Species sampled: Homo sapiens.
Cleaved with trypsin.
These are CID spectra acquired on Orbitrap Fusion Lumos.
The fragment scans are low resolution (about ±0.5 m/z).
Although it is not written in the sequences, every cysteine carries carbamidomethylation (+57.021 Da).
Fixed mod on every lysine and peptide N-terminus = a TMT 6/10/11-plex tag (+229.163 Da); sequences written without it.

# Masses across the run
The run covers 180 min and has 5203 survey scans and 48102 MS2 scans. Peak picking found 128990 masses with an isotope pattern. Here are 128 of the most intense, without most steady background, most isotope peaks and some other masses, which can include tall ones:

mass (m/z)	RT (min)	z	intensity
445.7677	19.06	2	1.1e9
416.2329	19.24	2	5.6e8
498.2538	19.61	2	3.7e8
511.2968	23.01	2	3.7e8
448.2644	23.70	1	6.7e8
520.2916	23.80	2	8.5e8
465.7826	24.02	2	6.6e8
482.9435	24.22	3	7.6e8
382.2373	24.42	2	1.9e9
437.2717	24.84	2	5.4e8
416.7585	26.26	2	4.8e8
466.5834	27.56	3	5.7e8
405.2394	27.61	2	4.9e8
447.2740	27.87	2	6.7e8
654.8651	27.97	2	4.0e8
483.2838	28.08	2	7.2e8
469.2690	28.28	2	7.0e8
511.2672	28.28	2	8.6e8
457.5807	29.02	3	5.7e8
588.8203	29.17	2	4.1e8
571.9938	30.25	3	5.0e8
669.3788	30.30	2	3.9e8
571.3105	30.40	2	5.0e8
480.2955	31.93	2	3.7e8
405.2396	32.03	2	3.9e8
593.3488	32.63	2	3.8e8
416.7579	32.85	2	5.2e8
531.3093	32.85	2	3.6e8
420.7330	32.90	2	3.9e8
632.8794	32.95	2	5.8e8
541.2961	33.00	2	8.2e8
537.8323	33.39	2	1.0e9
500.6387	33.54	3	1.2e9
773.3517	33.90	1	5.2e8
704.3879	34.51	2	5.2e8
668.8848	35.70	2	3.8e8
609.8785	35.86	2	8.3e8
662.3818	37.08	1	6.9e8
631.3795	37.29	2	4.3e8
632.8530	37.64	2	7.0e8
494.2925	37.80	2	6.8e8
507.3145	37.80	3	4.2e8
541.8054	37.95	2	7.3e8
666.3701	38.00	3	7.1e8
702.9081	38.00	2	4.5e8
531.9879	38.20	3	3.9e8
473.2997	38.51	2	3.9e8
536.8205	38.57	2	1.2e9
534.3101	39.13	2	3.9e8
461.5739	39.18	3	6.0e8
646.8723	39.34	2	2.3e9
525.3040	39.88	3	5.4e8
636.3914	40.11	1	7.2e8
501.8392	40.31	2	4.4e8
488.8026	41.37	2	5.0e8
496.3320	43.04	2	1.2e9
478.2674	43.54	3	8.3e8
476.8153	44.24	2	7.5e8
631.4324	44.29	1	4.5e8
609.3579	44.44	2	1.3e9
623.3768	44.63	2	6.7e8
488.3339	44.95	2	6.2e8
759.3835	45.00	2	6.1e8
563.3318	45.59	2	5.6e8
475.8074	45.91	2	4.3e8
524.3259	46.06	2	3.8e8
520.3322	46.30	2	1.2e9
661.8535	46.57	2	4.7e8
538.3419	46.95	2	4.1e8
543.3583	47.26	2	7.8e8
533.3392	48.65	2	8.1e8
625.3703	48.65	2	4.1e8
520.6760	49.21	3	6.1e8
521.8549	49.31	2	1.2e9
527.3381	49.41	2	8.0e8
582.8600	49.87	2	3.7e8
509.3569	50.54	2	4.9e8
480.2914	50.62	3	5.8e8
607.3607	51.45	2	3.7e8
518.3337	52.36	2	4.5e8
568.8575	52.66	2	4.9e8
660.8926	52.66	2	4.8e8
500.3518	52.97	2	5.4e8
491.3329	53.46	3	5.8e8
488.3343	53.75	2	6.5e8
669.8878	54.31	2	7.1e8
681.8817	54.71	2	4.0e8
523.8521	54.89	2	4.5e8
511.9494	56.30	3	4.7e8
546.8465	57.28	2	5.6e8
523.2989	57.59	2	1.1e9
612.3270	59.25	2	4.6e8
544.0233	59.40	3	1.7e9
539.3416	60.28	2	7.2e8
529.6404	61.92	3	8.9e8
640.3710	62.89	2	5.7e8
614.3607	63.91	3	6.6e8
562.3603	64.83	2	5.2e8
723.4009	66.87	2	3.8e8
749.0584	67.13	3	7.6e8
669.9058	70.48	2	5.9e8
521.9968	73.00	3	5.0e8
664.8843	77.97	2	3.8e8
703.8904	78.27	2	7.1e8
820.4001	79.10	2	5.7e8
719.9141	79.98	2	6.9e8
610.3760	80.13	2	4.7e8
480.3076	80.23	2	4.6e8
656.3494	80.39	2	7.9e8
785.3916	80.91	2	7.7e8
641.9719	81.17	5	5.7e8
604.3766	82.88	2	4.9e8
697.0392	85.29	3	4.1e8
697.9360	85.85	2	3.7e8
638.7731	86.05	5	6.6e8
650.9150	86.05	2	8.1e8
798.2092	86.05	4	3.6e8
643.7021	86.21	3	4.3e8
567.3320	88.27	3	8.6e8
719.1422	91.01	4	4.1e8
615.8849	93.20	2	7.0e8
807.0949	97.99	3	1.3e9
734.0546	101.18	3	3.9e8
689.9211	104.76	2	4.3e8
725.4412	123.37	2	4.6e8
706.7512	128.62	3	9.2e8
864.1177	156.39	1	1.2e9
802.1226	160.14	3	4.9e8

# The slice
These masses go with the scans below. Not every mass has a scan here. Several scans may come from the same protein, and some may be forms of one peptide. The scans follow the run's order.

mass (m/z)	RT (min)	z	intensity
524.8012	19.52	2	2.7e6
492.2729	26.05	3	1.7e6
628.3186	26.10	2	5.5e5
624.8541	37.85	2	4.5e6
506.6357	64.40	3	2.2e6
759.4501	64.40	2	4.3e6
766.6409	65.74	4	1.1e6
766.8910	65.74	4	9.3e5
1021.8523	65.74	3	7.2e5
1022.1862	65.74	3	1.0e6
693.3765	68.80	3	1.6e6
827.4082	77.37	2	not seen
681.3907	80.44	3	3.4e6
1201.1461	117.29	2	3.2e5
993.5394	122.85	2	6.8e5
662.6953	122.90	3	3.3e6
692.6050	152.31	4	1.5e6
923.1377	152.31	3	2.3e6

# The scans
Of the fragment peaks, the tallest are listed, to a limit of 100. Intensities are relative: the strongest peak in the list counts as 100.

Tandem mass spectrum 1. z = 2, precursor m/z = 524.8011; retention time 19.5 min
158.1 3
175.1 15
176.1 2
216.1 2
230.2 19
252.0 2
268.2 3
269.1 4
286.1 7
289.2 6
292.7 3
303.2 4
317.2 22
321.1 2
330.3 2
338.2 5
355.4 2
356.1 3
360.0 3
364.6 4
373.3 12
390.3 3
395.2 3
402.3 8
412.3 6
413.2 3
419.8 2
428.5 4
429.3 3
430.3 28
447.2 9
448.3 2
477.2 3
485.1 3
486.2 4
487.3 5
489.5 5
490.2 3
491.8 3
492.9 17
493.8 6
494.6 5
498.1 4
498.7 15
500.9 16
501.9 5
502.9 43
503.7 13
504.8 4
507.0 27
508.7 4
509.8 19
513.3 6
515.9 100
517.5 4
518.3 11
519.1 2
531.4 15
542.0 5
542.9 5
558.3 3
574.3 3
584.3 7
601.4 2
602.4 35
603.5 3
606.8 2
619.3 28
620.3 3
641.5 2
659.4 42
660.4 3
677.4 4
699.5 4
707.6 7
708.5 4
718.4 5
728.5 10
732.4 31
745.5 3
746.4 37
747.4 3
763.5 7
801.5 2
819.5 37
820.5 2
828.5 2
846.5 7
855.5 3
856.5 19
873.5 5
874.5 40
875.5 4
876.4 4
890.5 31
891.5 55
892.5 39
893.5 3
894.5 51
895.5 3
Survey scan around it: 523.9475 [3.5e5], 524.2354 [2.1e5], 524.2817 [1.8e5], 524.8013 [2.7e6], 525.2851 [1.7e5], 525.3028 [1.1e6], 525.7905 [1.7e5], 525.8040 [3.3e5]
Best candidate: SLTAGSQR, 0.99
From: Queuosine-tRNA galactosyltransferase (B3GNTL1, Q67FW5)
Fragment assignments: y1 at 175.1 | y2 at 303.2 | y3 at 390.3 | y4 at 447.2 | y5 at 518.3 | y6 at 619.3 | y7 at 732.4 | b1 at 317.2 | b2 at 430.3 | b3 at 531.4 | b4 at 602.4 | b5 at 659.4 | b6 at 746.4 | b7 at 874.5 | y1-NH3 at 158.1 | y2-NH3 at 286.1 | y6-H2O at 601.4 | b2-H2O at 412.3 | b3-H2O at 513.3 | b4-H2O at 584.3 | b5-H2O at 641.5 | b6-H2O at 728.5 | b7-H2O at 856.5 | a1 at 289.2 | a2 at 402.3 | precursor-H2O++ at 515.9 | y4 iso1 at 448.3 | y5 iso1 at 519.1 | b4 iso1 at 603.5 | y6 iso1 at 620.3 | b5 iso1 at 660.4 | b6 iso1 at 747.4 | b7 iso1 at 875.5

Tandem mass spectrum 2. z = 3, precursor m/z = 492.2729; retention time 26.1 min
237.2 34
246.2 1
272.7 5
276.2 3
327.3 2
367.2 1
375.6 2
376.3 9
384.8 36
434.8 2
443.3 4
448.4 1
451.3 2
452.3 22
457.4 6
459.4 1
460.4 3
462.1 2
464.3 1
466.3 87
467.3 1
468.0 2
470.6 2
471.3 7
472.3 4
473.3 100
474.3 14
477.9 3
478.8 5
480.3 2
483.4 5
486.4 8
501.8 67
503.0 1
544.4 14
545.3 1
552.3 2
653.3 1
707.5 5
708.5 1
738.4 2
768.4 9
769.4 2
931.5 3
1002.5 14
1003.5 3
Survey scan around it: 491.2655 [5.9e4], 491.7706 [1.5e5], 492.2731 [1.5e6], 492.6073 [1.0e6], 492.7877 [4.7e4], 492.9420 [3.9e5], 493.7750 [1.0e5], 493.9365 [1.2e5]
Best candidate: HANTDYAPK, 0.99
From: S phase cyclin A-associated protein in the endoplasmic reticulum (SCAPER, Q9BY12)
Fragment assignments: y1 at 376.3 | y2 at 473.3 | y2++ at 237.2 | y3 at 544.4 | y3++ at 272.7 | y4 at 707.5 | b3 at 552.3 | b4 at 653.3 | b5 at 768.4 | b5++ at 384.8 | b6 at 931.5 | b6++ at 466.3 | b7 at 1002.5 | b7++ at 501.8 | b6-H2O++ at 457.4 | precursor-H2O+++ at 486.4 | y2 iso1 at 474.3 | y3 iso1 at 545.3 | y4 iso1 at 708.5 | b5 iso1 at 769.4 | b7 iso1 at 1003.5

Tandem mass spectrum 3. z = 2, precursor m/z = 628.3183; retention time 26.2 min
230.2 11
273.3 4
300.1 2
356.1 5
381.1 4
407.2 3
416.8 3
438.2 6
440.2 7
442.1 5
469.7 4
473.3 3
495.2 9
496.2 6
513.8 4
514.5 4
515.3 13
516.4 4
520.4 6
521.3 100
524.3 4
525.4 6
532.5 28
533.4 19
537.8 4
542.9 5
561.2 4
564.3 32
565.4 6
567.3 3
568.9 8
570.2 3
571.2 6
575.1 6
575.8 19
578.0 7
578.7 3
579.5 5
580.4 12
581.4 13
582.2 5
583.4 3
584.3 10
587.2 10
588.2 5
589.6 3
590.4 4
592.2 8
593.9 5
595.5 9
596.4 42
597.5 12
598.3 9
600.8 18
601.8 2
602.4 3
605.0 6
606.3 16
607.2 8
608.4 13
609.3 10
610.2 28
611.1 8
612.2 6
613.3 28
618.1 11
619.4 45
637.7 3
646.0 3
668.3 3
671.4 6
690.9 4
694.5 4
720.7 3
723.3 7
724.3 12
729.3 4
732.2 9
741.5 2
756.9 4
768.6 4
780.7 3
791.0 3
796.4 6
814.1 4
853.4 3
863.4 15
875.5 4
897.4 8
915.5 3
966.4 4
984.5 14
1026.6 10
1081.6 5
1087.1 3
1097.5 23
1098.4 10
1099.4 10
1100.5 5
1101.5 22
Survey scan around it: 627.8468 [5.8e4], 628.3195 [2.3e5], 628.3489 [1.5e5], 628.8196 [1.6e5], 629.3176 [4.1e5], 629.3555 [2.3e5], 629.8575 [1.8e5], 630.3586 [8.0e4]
Best candidate: YMSGQTSPR, 0.90
From: Rab5 GDP/GTP exchange factor (RABGEF1, Q9UJ41)
Fragment assignments: y7 at 732.2 | y8 at 863.4 | b2 at 524.3 | b4 at 668.3 | b5 at 796.4 | b6 at 897.4 | b7 at 984.5 | b8 at 1081.6 | y5-H2O at 570.2 | b7-H2O at 966.4 | precursor-H2O++ at 619.4

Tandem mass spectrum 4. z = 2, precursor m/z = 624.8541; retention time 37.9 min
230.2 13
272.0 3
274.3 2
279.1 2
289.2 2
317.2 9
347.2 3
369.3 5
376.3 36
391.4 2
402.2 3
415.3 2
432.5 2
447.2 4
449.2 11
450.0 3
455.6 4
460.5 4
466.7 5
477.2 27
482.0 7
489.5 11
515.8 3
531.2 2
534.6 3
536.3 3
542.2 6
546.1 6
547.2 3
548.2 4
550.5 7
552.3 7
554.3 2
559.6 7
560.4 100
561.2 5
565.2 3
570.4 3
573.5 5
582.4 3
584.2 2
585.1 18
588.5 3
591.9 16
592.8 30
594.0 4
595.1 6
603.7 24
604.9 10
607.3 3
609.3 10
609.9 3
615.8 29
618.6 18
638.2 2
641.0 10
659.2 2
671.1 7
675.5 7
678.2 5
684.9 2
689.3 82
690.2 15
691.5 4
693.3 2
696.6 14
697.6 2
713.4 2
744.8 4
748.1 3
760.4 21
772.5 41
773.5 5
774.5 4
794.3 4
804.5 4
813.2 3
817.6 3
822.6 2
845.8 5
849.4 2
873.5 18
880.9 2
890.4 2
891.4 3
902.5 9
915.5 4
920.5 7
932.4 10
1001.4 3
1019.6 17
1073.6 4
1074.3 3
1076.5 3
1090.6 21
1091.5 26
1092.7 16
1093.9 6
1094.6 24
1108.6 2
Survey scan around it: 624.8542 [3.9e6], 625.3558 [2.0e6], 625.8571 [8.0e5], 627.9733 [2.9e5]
Best candidate: SCPDAIK, 0.99
From: CD9 antigen (CD9, P21926)
Fragment assignments: y1 at 376.3 | y2 at 489.5 | y3 at 560.4 | y4 at 675.5 | y5 at 772.5 | y6 at 932.4 | b1 at 317.2 | b2 at 477.2 | b4 at 689.3 | b5 at 760.4 | b6 at 873.5 | y6-NH3 at 915.5 | a1 at 289.2 | a2 at 449.2 | precursor-H2O++ at 615.8 | b4 iso1 at 690.2 | y5 iso1 at 773.5

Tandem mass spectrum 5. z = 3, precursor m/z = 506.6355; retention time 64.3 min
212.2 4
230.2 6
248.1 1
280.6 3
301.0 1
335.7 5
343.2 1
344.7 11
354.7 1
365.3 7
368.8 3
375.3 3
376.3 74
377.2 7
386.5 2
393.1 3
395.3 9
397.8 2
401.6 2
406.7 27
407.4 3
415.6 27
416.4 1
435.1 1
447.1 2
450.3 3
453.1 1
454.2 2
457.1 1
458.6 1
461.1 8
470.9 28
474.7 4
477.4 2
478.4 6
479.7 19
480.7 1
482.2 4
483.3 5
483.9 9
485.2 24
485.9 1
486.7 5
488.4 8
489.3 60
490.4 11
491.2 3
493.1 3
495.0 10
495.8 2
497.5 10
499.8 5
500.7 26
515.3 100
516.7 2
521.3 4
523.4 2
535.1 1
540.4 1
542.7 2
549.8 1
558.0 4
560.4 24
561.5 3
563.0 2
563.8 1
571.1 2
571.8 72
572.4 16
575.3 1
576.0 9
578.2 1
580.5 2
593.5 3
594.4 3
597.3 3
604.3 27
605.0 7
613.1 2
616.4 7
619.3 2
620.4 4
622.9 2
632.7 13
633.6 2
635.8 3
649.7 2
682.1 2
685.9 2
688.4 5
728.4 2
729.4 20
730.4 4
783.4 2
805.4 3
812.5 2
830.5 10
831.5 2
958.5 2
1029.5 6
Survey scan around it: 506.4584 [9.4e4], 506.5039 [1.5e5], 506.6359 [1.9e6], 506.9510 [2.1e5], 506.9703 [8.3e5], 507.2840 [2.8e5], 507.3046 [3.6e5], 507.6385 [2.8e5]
Best candidate: EQELTQAIK, 0.99
From: ESF1 homolog (ESF1, Q9H501)
Fragment assignments: y1 at 376.3 | y2 at 489.3 | y3 at 560.4 | y4 at 688.4 | y4++ at 344.7 | y5++ at 395.3 | b3 at 616.4 | b4 at 729.4 | b4++ at 365.3 | b5 at 830.5 | b5++ at 415.6 | b6 at 958.5 | b6++ at 479.7 | b7 at 1029.5 | b7++ at 515.3 | b8++ at 571.8 | b5-H2O++ at 406.7 | b6-H2O++ at 470.9 | precursor-H2O+++ at 500.7 | y1 iso1 at 377.2 | y2 iso1 at 490.4 | y3 iso1 at 561.5 | b4 iso1 at 730.4 | b5 iso1 at 831.5

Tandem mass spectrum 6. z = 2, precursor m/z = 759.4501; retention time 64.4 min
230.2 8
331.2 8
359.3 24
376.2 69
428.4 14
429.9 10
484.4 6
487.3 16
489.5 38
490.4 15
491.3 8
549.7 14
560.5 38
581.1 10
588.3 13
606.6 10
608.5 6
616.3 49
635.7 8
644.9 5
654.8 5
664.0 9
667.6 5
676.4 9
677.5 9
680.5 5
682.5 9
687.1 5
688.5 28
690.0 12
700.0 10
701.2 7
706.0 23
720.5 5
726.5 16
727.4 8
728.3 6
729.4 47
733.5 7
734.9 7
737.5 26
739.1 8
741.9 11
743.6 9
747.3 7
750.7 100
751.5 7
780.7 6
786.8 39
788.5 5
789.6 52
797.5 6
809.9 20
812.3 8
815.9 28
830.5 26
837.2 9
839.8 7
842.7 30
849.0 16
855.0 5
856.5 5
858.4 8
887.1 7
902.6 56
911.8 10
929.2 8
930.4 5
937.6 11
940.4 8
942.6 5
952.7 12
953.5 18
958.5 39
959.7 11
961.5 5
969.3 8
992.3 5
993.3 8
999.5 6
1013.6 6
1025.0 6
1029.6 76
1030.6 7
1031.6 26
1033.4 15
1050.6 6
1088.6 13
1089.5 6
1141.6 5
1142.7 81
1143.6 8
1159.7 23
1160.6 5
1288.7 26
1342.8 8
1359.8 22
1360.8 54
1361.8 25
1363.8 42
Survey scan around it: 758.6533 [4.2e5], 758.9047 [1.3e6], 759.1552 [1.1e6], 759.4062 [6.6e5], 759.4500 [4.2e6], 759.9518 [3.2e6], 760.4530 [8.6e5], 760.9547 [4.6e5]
The same neutral mass as scan 5, in a different charge state and at about the same time. Shared peaks include that scan's b4, b5, b6, b7, y1, y2, y3 and y4.
Best candidate: EQELTQAIK, 0.99
From: ESF1 homolog (ESF1, Q9H501)
Fragment assignments: y1 at 376.2 | y2 at 489.5 | y3 at 560.5 | y4 at 688.5 | y5 at 789.6 | y6 at 902.6 | y7 at 1031.6 | y8 at 1159.7 | b2 at 487.3 | b3 at 616.3 | b4 at 729.4 | b5 at 830.5 | b6 at 958.5 | b7 at 1029.6 | b8 at 1142.7 | y7-H2O at 1013.6 | b6-H2O at 940.4 | a1 at 331.2 | a3 at 588.3 | b1 or y1-NH3 at 359.3 | precursor-H2O++ at 750.7 | y2 iso1 at 490.4 | b6 iso1 at 959.7 | b7 iso1 at 1030.6 | b8 iso1 at 1143.6 | y8 iso1 at 1160.6

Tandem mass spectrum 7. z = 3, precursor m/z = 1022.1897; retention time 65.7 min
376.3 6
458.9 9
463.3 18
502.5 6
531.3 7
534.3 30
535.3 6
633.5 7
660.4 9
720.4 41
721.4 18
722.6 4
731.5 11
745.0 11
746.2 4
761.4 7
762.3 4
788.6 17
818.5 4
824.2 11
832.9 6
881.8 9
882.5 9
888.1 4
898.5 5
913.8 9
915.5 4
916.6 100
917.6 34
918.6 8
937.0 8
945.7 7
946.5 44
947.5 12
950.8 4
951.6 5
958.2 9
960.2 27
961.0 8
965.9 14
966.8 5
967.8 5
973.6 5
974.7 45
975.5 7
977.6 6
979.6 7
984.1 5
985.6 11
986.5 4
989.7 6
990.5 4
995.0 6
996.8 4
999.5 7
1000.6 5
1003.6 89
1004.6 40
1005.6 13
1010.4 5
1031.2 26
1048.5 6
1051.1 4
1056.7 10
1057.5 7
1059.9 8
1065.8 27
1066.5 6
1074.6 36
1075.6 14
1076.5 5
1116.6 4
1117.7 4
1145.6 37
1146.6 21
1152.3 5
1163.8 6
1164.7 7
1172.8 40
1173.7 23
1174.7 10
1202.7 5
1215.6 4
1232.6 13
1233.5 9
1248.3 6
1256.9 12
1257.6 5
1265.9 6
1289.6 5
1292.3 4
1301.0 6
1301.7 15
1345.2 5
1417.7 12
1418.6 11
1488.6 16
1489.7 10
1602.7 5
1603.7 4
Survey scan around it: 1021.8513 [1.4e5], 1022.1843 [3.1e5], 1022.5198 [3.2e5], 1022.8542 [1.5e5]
Best candidate: ATEETGQAQSGQANCQGLSPVSVASK selected as M+1, 0.99
From: Zinc finger transcription factor Trps1 (TRPS1, Q9UHF7)
Fragment assignments: y1 at 376.3 | y2 at 463.3 | y3 at 534.3 | y4 at 633.5 | y5 at 720.4 | y7 at 916.6 | y7++ at 458.9 | y8 at 1003.6 | y9 at 1116.6 | y11 at 1301.7 | y12++ at 731.5 | y13++ at 788.6 | y14++ at 824.2 | y15++ at 888.1 | y17++ at 960.2 | y19++ at 1059.9 | y21++ at 1152.3 | y22++ at 1202.7 | b3 at 531.3 | b4 at 660.4 | b5 at 761.4 | b6 at 818.5 | b7 at 946.5 | b9 at 1145.6 | b10 at 1232.6 | b11 at 1289.6 | b12 at 1417.7 | b13 at 1488.6 | b13++ at 745.0 | b14 at 1602.7 | b15++ at 881.8 | b17++ at 974.7 | b18++ at 1031.2 | b19++ at 1074.6 | b21++ at 1172.8 | y8-H2O at 985.6 | b8-H2O at 999.5 | b10-NH3 at 1215.6 | b16-H2O++ at 937.0 | b23-H2O++ at 1256.9 | y3 iso1 at 535.3 | y5 iso1 at 721.4 | b5 iso1 at 762.3 | y7 iso1 at 917.6 | b7 iso1 at 947.5 | y8-H2O iso1 at 986.5 | y8 iso1 at 1004.6 | b9 iso1 at 1146.6 | b10 iso1 at 1233.5 | b12 iso1 at 1418.6 | b13 iso1 at 1489.7 | b14 iso1 at 1603.7

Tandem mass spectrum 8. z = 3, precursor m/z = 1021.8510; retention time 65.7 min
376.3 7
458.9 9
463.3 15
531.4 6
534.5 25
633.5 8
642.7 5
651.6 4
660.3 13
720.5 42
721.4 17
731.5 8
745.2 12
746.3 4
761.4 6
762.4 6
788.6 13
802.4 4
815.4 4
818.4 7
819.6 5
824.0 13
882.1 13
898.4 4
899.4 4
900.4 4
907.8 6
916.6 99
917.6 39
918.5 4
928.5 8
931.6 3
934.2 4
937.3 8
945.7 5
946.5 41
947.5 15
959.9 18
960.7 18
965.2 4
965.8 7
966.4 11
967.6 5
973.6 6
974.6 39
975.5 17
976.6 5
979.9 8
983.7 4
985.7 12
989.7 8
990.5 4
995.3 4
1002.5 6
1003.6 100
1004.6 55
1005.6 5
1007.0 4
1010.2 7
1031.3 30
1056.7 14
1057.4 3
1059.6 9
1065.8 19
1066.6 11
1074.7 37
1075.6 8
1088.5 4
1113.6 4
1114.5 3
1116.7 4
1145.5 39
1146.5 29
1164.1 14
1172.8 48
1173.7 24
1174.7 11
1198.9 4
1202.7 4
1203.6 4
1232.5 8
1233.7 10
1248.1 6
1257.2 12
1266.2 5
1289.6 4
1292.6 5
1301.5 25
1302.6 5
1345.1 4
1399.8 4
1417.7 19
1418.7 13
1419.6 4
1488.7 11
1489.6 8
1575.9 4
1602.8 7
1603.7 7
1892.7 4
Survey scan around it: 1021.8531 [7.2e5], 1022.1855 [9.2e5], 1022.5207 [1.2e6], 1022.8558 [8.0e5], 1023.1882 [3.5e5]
Best candidate: ATEETGQAQSGQANCQGLSPVSVASK, 0.99
From: Zinc finger transcription factor Trps1 (TRPS1, Q9UHF7)
Fragment assignments: y1 at 376.3 | y2 at 463.3 | y3 at 534.5 | y4 at 633.5 | y5 at 720.5 | y7 at 916.6 | y7++ at 458.9 | y8 at 1003.6 | y9 at 1116.7 | y10 at 1173.7 | y11++ at 651.6 | y12++ at 731.5 | y13 at 1575.9 | y13++ at 788.6 | y14++ at 824.0 | y17++ at 959.9 | y19++ at 1059.6 | y22++ at 1202.7 | b3 at 531.4 | b4 at 660.3 | b5 at 761.4 | b6 at 818.4 | b7 at 946.5 | b9 at 1145.5 | b10 at 1232.5 | b11 at 1289.6 | b12 at 1417.7 | b13 at 1488.7 | b13++ at 745.2 | b14 at 1602.8 | b15++ at 882.1 | b17++ at 974.6 | b18++ at 1031.3 | b19++ at 1074.7 | b21++ at 1172.8 | b24++ at 1301.5 | y8-H2O at 985.7 | b7-H2O at 928.5 | b19-H2O++ at 1065.8 | y5 iso1 at 721.4 | y7 iso1 at 917.6 | b7 iso1 at 947.5 | y8 iso1 at 1004.6 | b9 iso1 at 1146.5 | y10 iso1 at 1174.7 | b12 iso1 at 1418.7 | b13 iso1 at 1489.6 | b14 iso1 at 1603.7

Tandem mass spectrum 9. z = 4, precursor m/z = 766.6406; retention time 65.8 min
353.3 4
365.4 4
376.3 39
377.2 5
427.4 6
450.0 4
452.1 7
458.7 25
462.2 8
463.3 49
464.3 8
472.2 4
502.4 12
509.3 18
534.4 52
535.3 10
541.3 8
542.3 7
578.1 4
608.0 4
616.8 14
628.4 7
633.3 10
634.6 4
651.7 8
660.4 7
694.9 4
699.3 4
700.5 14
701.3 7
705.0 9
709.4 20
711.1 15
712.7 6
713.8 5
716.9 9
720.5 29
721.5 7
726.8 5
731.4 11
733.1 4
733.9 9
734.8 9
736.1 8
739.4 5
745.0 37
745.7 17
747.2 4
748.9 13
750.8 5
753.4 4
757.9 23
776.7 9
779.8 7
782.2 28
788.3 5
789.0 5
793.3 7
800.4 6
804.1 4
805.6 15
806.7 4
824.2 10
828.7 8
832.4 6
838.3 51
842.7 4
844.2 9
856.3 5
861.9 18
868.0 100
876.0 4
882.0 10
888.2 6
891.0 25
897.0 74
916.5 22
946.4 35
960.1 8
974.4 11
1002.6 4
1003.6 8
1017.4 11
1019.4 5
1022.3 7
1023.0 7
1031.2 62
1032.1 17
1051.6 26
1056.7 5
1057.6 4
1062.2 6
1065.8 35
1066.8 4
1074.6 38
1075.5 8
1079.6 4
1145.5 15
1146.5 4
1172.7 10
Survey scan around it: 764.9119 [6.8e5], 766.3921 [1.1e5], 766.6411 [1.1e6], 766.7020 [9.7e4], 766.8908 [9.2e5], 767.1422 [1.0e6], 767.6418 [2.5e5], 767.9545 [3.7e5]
The same neutral mass as scan 8, in a different charge state and at about the same time. Shared peaks include scan 8's y2, y3, y4, y5, y8, y12++, y14++ and y17++.
Best candidate: ATEETGQAQSGQANCQGLSPVSVASK, 0.99
From: Zinc finger transcription factor Trps1 (TRPS1, Q9UHF7)
Fragment assignments: y1 at 376.3 | y2 at 463.3 | y3 at 534.4 | y4 at 633.3 | y5 at 720.5 | y8 at 1003.6 | y8++ at 502.4 | y12++ at 731.4 | y14++ at 824.2 | y15++ at 888.2 | y17++ at 960.1 | b4 at 660.4 | b8 at 1017.4 | b9 at 1145.5 | b13++ at 745.0 | b15++ at 882.0 | b17++ at 974.4 | b18++ at 1031.2 | b19++ at 1074.6 | b21++ at 1172.7 | b6-H2O at 800.4 | b19-H2O++ at 1065.8 | y7 or y16++ at 916.5 | b7 or b16++ at 946.4 | y1 iso1 at 377.2 | y2 iso1 at 464.3 | y3 iso1 at 535.3 | y5 iso1 at 721.5 | b9 iso1 at 1146.5

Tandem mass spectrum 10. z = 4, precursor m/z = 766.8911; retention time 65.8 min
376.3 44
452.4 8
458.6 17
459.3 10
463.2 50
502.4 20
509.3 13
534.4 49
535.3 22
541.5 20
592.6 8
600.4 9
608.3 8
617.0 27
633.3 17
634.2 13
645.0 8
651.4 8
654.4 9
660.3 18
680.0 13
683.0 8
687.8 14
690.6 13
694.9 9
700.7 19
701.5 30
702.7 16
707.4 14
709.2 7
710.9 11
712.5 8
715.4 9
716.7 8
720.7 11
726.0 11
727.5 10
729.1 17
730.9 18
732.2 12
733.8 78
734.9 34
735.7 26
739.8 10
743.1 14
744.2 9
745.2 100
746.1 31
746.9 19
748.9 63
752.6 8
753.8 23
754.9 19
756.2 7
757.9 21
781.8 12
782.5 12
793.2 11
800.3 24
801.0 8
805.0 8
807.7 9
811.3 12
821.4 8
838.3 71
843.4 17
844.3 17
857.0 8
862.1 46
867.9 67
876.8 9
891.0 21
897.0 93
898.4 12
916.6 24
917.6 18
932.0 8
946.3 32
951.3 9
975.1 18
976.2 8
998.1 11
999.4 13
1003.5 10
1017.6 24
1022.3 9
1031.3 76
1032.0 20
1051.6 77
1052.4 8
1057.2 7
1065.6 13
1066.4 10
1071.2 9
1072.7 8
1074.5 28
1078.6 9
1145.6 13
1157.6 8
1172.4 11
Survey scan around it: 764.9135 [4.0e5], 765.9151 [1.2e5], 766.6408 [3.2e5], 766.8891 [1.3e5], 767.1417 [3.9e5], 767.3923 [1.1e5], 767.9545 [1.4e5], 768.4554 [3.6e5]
Best candidate: ATEETGQAQSGQANCQGLSPVSVASK selected as M+1, 0.99
From: Zinc finger transcription factor Trps1 (TRPS1, Q9UHF7)
Fragment assignments: y1 at 376.3 | y2 at 463.2 | y3 at 534.4 | y7 at 916.6 | y8 at 1003.5 | y11++ at 651.4 | b4 at 660.3 | b8 at 1017.6 | b9 at 1145.6 | b13++ at 745.2 | b16++ at 946.3 | b18++ at 1031.3 | b19++ at 1074.5 | y3 iso1 at 535.3 | y7 iso1 at 917.6

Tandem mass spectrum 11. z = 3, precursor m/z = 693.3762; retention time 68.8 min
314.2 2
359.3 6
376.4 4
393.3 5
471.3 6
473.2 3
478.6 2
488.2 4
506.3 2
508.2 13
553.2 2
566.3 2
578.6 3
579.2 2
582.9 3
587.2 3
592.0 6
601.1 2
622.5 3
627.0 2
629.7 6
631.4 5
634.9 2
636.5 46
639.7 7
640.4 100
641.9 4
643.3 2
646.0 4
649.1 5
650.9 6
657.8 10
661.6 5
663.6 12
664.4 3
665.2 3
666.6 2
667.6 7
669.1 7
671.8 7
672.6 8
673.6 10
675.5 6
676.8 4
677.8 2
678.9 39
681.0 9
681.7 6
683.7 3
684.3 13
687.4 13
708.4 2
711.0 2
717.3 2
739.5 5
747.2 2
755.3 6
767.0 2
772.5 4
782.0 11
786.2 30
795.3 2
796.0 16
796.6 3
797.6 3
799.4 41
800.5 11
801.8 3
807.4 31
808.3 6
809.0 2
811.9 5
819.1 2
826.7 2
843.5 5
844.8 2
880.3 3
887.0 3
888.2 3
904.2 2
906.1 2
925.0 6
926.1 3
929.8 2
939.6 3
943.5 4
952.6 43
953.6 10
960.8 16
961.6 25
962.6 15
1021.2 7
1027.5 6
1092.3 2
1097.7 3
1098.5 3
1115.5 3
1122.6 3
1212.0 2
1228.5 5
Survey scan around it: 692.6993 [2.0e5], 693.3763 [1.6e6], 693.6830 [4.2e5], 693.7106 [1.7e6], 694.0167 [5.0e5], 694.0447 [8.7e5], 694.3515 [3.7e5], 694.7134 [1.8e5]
Best candidate: YDAIDKDTPIPTDR, 0.99
From: TBC domain-containing protein kinase-like protein (TBCK, Q8TEA7)
Fragment assignments: y4 at 488.2 | y7 at 799.4 | y9++ at 636.5 | y12++ at 786.2 | b1 at 393.3 | b2 at 508.2 | b3 at 579.2 | b5 at 807.4 | b7++ at 640.4 | b10++ at 796.0 | b13++ at 952.6 | precursor-H2O+++ at 687.4 | y7 iso1 at 800.5 | b5 iso1 at 808.3

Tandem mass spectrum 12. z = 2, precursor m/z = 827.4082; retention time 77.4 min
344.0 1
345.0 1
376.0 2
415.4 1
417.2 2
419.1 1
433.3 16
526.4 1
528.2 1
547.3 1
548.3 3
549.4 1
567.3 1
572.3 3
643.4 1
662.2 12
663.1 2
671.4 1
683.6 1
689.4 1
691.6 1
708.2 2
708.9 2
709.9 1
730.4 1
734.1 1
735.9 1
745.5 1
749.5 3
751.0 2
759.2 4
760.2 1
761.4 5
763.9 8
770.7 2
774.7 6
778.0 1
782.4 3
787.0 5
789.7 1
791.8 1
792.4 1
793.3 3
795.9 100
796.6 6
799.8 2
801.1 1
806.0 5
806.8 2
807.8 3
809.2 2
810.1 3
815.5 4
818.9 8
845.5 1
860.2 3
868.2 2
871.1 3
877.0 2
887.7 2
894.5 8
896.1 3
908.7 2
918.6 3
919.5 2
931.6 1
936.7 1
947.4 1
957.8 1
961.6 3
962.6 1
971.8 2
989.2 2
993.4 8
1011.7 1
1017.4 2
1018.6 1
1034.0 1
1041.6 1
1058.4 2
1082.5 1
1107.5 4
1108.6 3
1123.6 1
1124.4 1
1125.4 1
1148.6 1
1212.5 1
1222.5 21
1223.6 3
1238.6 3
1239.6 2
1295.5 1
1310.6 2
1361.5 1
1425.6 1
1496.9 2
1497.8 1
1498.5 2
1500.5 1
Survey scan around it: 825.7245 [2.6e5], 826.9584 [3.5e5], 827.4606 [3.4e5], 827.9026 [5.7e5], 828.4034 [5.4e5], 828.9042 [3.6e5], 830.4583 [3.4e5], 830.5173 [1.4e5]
Best candidate: DAMDVWCNGK, 0.90
From: Fas apoptotic inhibitory molecule 1 (FAIM, Q9NVQ4)
Fragment assignments: y2 at 433.3 | y8 at 1238.6 | b4 at 662.2 | b5 at 761.4 | b4 iso1 at 663.1 | y8 iso1 at 1239.6

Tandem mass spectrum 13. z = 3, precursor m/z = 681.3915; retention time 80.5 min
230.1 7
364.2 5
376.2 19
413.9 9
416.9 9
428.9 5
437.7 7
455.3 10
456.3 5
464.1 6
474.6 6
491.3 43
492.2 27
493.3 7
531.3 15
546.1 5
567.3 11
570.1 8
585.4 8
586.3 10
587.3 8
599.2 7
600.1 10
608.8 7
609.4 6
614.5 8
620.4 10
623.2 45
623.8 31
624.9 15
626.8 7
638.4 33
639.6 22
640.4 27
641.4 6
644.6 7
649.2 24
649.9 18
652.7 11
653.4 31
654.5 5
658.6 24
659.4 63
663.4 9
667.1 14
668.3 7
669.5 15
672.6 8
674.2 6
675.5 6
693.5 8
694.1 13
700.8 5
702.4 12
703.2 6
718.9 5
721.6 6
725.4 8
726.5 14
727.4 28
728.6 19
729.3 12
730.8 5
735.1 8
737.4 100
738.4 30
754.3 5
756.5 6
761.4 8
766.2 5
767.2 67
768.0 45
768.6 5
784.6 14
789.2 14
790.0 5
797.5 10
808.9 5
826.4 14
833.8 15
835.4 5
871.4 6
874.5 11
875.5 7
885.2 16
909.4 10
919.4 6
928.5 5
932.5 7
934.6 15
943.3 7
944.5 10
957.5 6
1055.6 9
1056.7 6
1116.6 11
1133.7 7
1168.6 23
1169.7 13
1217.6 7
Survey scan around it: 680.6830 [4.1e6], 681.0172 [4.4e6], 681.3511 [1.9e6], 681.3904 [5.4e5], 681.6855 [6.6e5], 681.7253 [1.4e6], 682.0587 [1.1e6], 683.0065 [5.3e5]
Best candidate: DGEPVVTQLHPGPIVVR, 0.99
From: Autophagy-related protein 2 homolog A (ATG2A, Q2TAZ0)
Fragment assignments: y6 at 640.4 | y7 at 737.4 | y8 at 874.5 | y8++ at 437.7 | y11++ at 608.8 | y12++ at 658.6 | y14++ at 756.5 | b3 at 531.3 | b5 at 727.4 | b6 at 826.4 | b8 at 1055.6 | b9 at 1168.6 | b10++ at 653.4 | b14++ at 835.4 | b15++ at 885.2 | b16++ at 934.6 | b7-H2O at 909.4 | y6 iso1 at 641.4 | y7 iso1 at 738.4 | y8 iso1 at 875.5 | b8 iso1 at 1056.7 | b9 iso1 at 1169.7

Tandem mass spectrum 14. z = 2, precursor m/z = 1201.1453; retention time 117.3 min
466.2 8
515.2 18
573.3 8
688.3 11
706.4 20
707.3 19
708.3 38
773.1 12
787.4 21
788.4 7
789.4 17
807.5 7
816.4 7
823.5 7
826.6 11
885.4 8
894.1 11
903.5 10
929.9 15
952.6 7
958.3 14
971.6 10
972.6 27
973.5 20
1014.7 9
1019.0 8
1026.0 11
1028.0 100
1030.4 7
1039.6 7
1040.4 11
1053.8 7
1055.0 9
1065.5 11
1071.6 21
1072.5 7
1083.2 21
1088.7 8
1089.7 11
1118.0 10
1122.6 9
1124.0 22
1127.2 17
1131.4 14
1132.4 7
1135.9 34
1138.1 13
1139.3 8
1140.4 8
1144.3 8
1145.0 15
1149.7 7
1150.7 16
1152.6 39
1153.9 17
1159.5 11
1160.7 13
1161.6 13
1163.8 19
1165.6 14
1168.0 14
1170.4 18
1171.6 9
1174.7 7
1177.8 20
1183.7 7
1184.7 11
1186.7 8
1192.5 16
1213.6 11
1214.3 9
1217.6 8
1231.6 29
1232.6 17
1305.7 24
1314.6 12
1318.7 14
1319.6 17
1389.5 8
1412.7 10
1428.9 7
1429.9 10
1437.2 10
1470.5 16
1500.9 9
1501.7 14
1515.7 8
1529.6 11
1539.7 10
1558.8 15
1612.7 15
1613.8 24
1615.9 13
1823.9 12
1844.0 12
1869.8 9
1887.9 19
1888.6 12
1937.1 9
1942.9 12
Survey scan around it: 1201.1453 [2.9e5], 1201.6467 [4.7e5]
Best candidate: MVGGGGVGGGLLENANPLIYQR, 0.90
From: Cytosolic iron-sulfur assembly component 2B (CIAO2B, Q9Y3D0)
Fragment assignments: y3 at 466.2 | y6 at 789.4 | y7 at 903.5 | y9 at 1088.7 | y10 at 1217.6 | y13 at 1500.9 | y20++ at 971.6 | b6 at 688.3 | b7 at 787.4 | b10 at 958.3 | b11 at 1071.6 | b12 at 1184.7 | b16 at 1612.7 | y7-H2O at 885.4 | y14-H2O at 1539.7 | a8 at 816.4 | b7 iso1 at 788.4 | b11 iso1 at 1072.5

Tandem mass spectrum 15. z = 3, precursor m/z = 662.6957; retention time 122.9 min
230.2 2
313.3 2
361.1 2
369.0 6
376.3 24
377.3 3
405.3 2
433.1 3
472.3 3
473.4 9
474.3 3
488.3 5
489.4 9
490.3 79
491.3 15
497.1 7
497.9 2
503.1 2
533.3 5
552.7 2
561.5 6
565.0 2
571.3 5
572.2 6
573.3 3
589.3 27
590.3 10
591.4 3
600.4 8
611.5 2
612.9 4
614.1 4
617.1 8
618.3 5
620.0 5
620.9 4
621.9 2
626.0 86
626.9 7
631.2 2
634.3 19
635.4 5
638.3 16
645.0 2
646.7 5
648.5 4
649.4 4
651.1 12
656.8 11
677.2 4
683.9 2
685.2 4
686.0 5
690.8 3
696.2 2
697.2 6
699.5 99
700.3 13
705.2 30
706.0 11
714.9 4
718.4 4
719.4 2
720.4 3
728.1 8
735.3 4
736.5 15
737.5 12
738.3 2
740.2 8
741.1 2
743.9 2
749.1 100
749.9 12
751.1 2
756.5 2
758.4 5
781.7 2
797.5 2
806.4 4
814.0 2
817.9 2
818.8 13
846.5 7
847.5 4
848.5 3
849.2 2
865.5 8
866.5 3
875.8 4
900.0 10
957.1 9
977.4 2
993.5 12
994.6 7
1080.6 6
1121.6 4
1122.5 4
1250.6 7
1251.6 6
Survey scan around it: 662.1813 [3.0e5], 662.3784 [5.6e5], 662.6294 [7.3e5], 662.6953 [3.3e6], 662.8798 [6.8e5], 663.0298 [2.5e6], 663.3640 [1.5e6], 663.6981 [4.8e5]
Best candidate: GVFTPDFQEFVNK, 0.99
From: Dual specificity mitogen-activated protein kinase kinase 2 (MAP2K2, P36507)
Fragment assignments: y1 at 376.3 | y2 at 490.3 | y3 at 589.3 | y4 at 736.5 | y5 at 865.5 | b3 at 533.3 | b4 at 634.3 | b6 at 846.5 | b8 at 1121.6 | b9 at 1250.6 | b9++ at 626.0 | b10++ at 699.5 | b11++ at 749.1 | y2-H2O at 472.3 | y2-NH3 at 473.4 | b9-H2O++ at 617.1 | y6 or b7 at 993.5 | precursor-H2O+++ at 656.8 | y1 iso1 at 377.3 | y2-NH3 iso1 at 474.3 | y2 iso1 at 491.3 | y3 iso1 at 590.3 | b4 iso1 at 635.4 | y5 iso1 at 866.5 | b8 iso1 at 1122.5 | b9 iso1 at 1251.6

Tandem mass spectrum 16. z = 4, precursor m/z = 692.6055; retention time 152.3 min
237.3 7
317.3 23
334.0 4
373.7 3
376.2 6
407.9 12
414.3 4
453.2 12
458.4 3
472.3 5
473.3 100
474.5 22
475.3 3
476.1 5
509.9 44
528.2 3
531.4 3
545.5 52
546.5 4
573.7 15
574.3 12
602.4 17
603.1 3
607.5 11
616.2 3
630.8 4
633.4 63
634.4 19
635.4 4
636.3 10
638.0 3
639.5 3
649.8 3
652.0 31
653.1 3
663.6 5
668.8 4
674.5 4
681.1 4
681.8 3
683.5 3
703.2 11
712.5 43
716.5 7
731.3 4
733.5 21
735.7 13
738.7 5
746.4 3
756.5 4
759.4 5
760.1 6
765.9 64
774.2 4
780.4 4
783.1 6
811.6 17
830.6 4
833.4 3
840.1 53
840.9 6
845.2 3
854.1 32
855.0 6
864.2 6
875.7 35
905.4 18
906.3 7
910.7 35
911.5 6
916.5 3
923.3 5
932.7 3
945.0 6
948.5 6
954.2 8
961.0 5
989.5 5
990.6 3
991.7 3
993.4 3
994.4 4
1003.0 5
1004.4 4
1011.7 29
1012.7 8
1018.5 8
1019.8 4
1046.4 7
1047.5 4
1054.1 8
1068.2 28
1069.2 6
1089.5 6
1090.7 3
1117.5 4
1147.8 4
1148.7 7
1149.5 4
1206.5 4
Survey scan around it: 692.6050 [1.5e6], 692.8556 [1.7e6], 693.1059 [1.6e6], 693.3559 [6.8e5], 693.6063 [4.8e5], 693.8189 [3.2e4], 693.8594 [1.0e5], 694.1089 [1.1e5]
Best candidate: ALNCCGLAGGVEQFISDICPK, 0.99
From: CD9 antigen (CD9, P21926)
Fragment assignments: y1 at 376.2 | y2 at 473.3 | y3 at 633.4 | y3++ at 317.3 | y4 at 746.4 | y6 at 948.5 | y10++ at 733.5 | y11++ at 783.1 | y12++ at 811.6 | y13++ at 840.1 | y14++ at 875.7 | b2 at 414.3 | b3 at 528.2 | b6 at 905.4 | b6++ at 453.2 | b7 at 1018.5 | b7++ at 509.9 | b8 at 1089.5 | b8++ at 545.5 | b10++ at 602.4 | b11++ at 652.0 | b14++ at 854.1 | b15++ at 910.7 | b17++ at 1011.7 | b18++ at 1068.2 | y2 iso1 at 474.5 | y3 iso1 at 634.4 | b6 iso1 at 906.3 | b8 iso1 at 1090.7

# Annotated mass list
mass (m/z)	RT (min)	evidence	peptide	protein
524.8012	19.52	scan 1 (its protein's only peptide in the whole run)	SLTAGSQR	B3GNTL1 (rests on one peptide)
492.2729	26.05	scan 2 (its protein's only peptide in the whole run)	HANTDYAPK	SCAPER (rests on one peptide)
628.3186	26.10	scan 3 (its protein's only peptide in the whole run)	YMSGQTSPR	RABGEF1 (rests on one peptide)
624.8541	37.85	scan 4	SCPDAIK	CD9
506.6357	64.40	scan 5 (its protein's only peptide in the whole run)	EQELTQAIK	ESF1 (rests on one peptide)
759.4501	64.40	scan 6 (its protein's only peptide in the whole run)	EQELTQAIK	ESF1 (rests on one peptide)
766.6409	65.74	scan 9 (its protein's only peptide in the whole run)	ATEETGQAQSGQANCQGLSPVSVASK	TRPS1 (rests on one peptide)
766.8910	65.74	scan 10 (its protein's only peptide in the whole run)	ATEETGQAQSGQANCQGLSPVSVASK selected as M+1	TRPS1 (rests on one peptide)
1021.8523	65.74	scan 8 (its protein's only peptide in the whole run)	ATEETGQAQSGQANCQGLSPVSVASK	TRPS1 (rests on one peptide)
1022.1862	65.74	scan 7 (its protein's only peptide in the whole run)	ATEETGQAQSGQANCQGLSPVSVASK selected as M+1	TRPS1 (rests on one peptide)
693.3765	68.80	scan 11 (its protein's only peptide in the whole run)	YDAIDKDTPIPTDR	TBCK (rests on one peptide)
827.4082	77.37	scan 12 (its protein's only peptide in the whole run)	DAMDVWCNGK	FAIM (rests on one peptide)
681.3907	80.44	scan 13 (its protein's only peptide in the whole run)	DGEPVVTQLHPGPIVVR	ATG2A (rests on one peptide)
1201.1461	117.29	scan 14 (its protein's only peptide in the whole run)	MVGGGGVGGGLLENANPLIYQR	CIAO2B (rests on one peptide)
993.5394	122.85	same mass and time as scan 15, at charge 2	GVFTPDFQEFVNK	MAP2K2
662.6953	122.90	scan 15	GVFTPDFQEFVNK	MAP2K2
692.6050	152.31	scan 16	ALNCCGLAGGVEQFISDICPK	CD9
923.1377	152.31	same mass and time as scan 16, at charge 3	ALNCCGLAGGVEQFISDICPK	CD9

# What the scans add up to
- Scans 4 and 16: 2 peptides of CD9 antigen (CD9, P21926). These scans cover residues 149-169 and 180-186 of its 228 residues.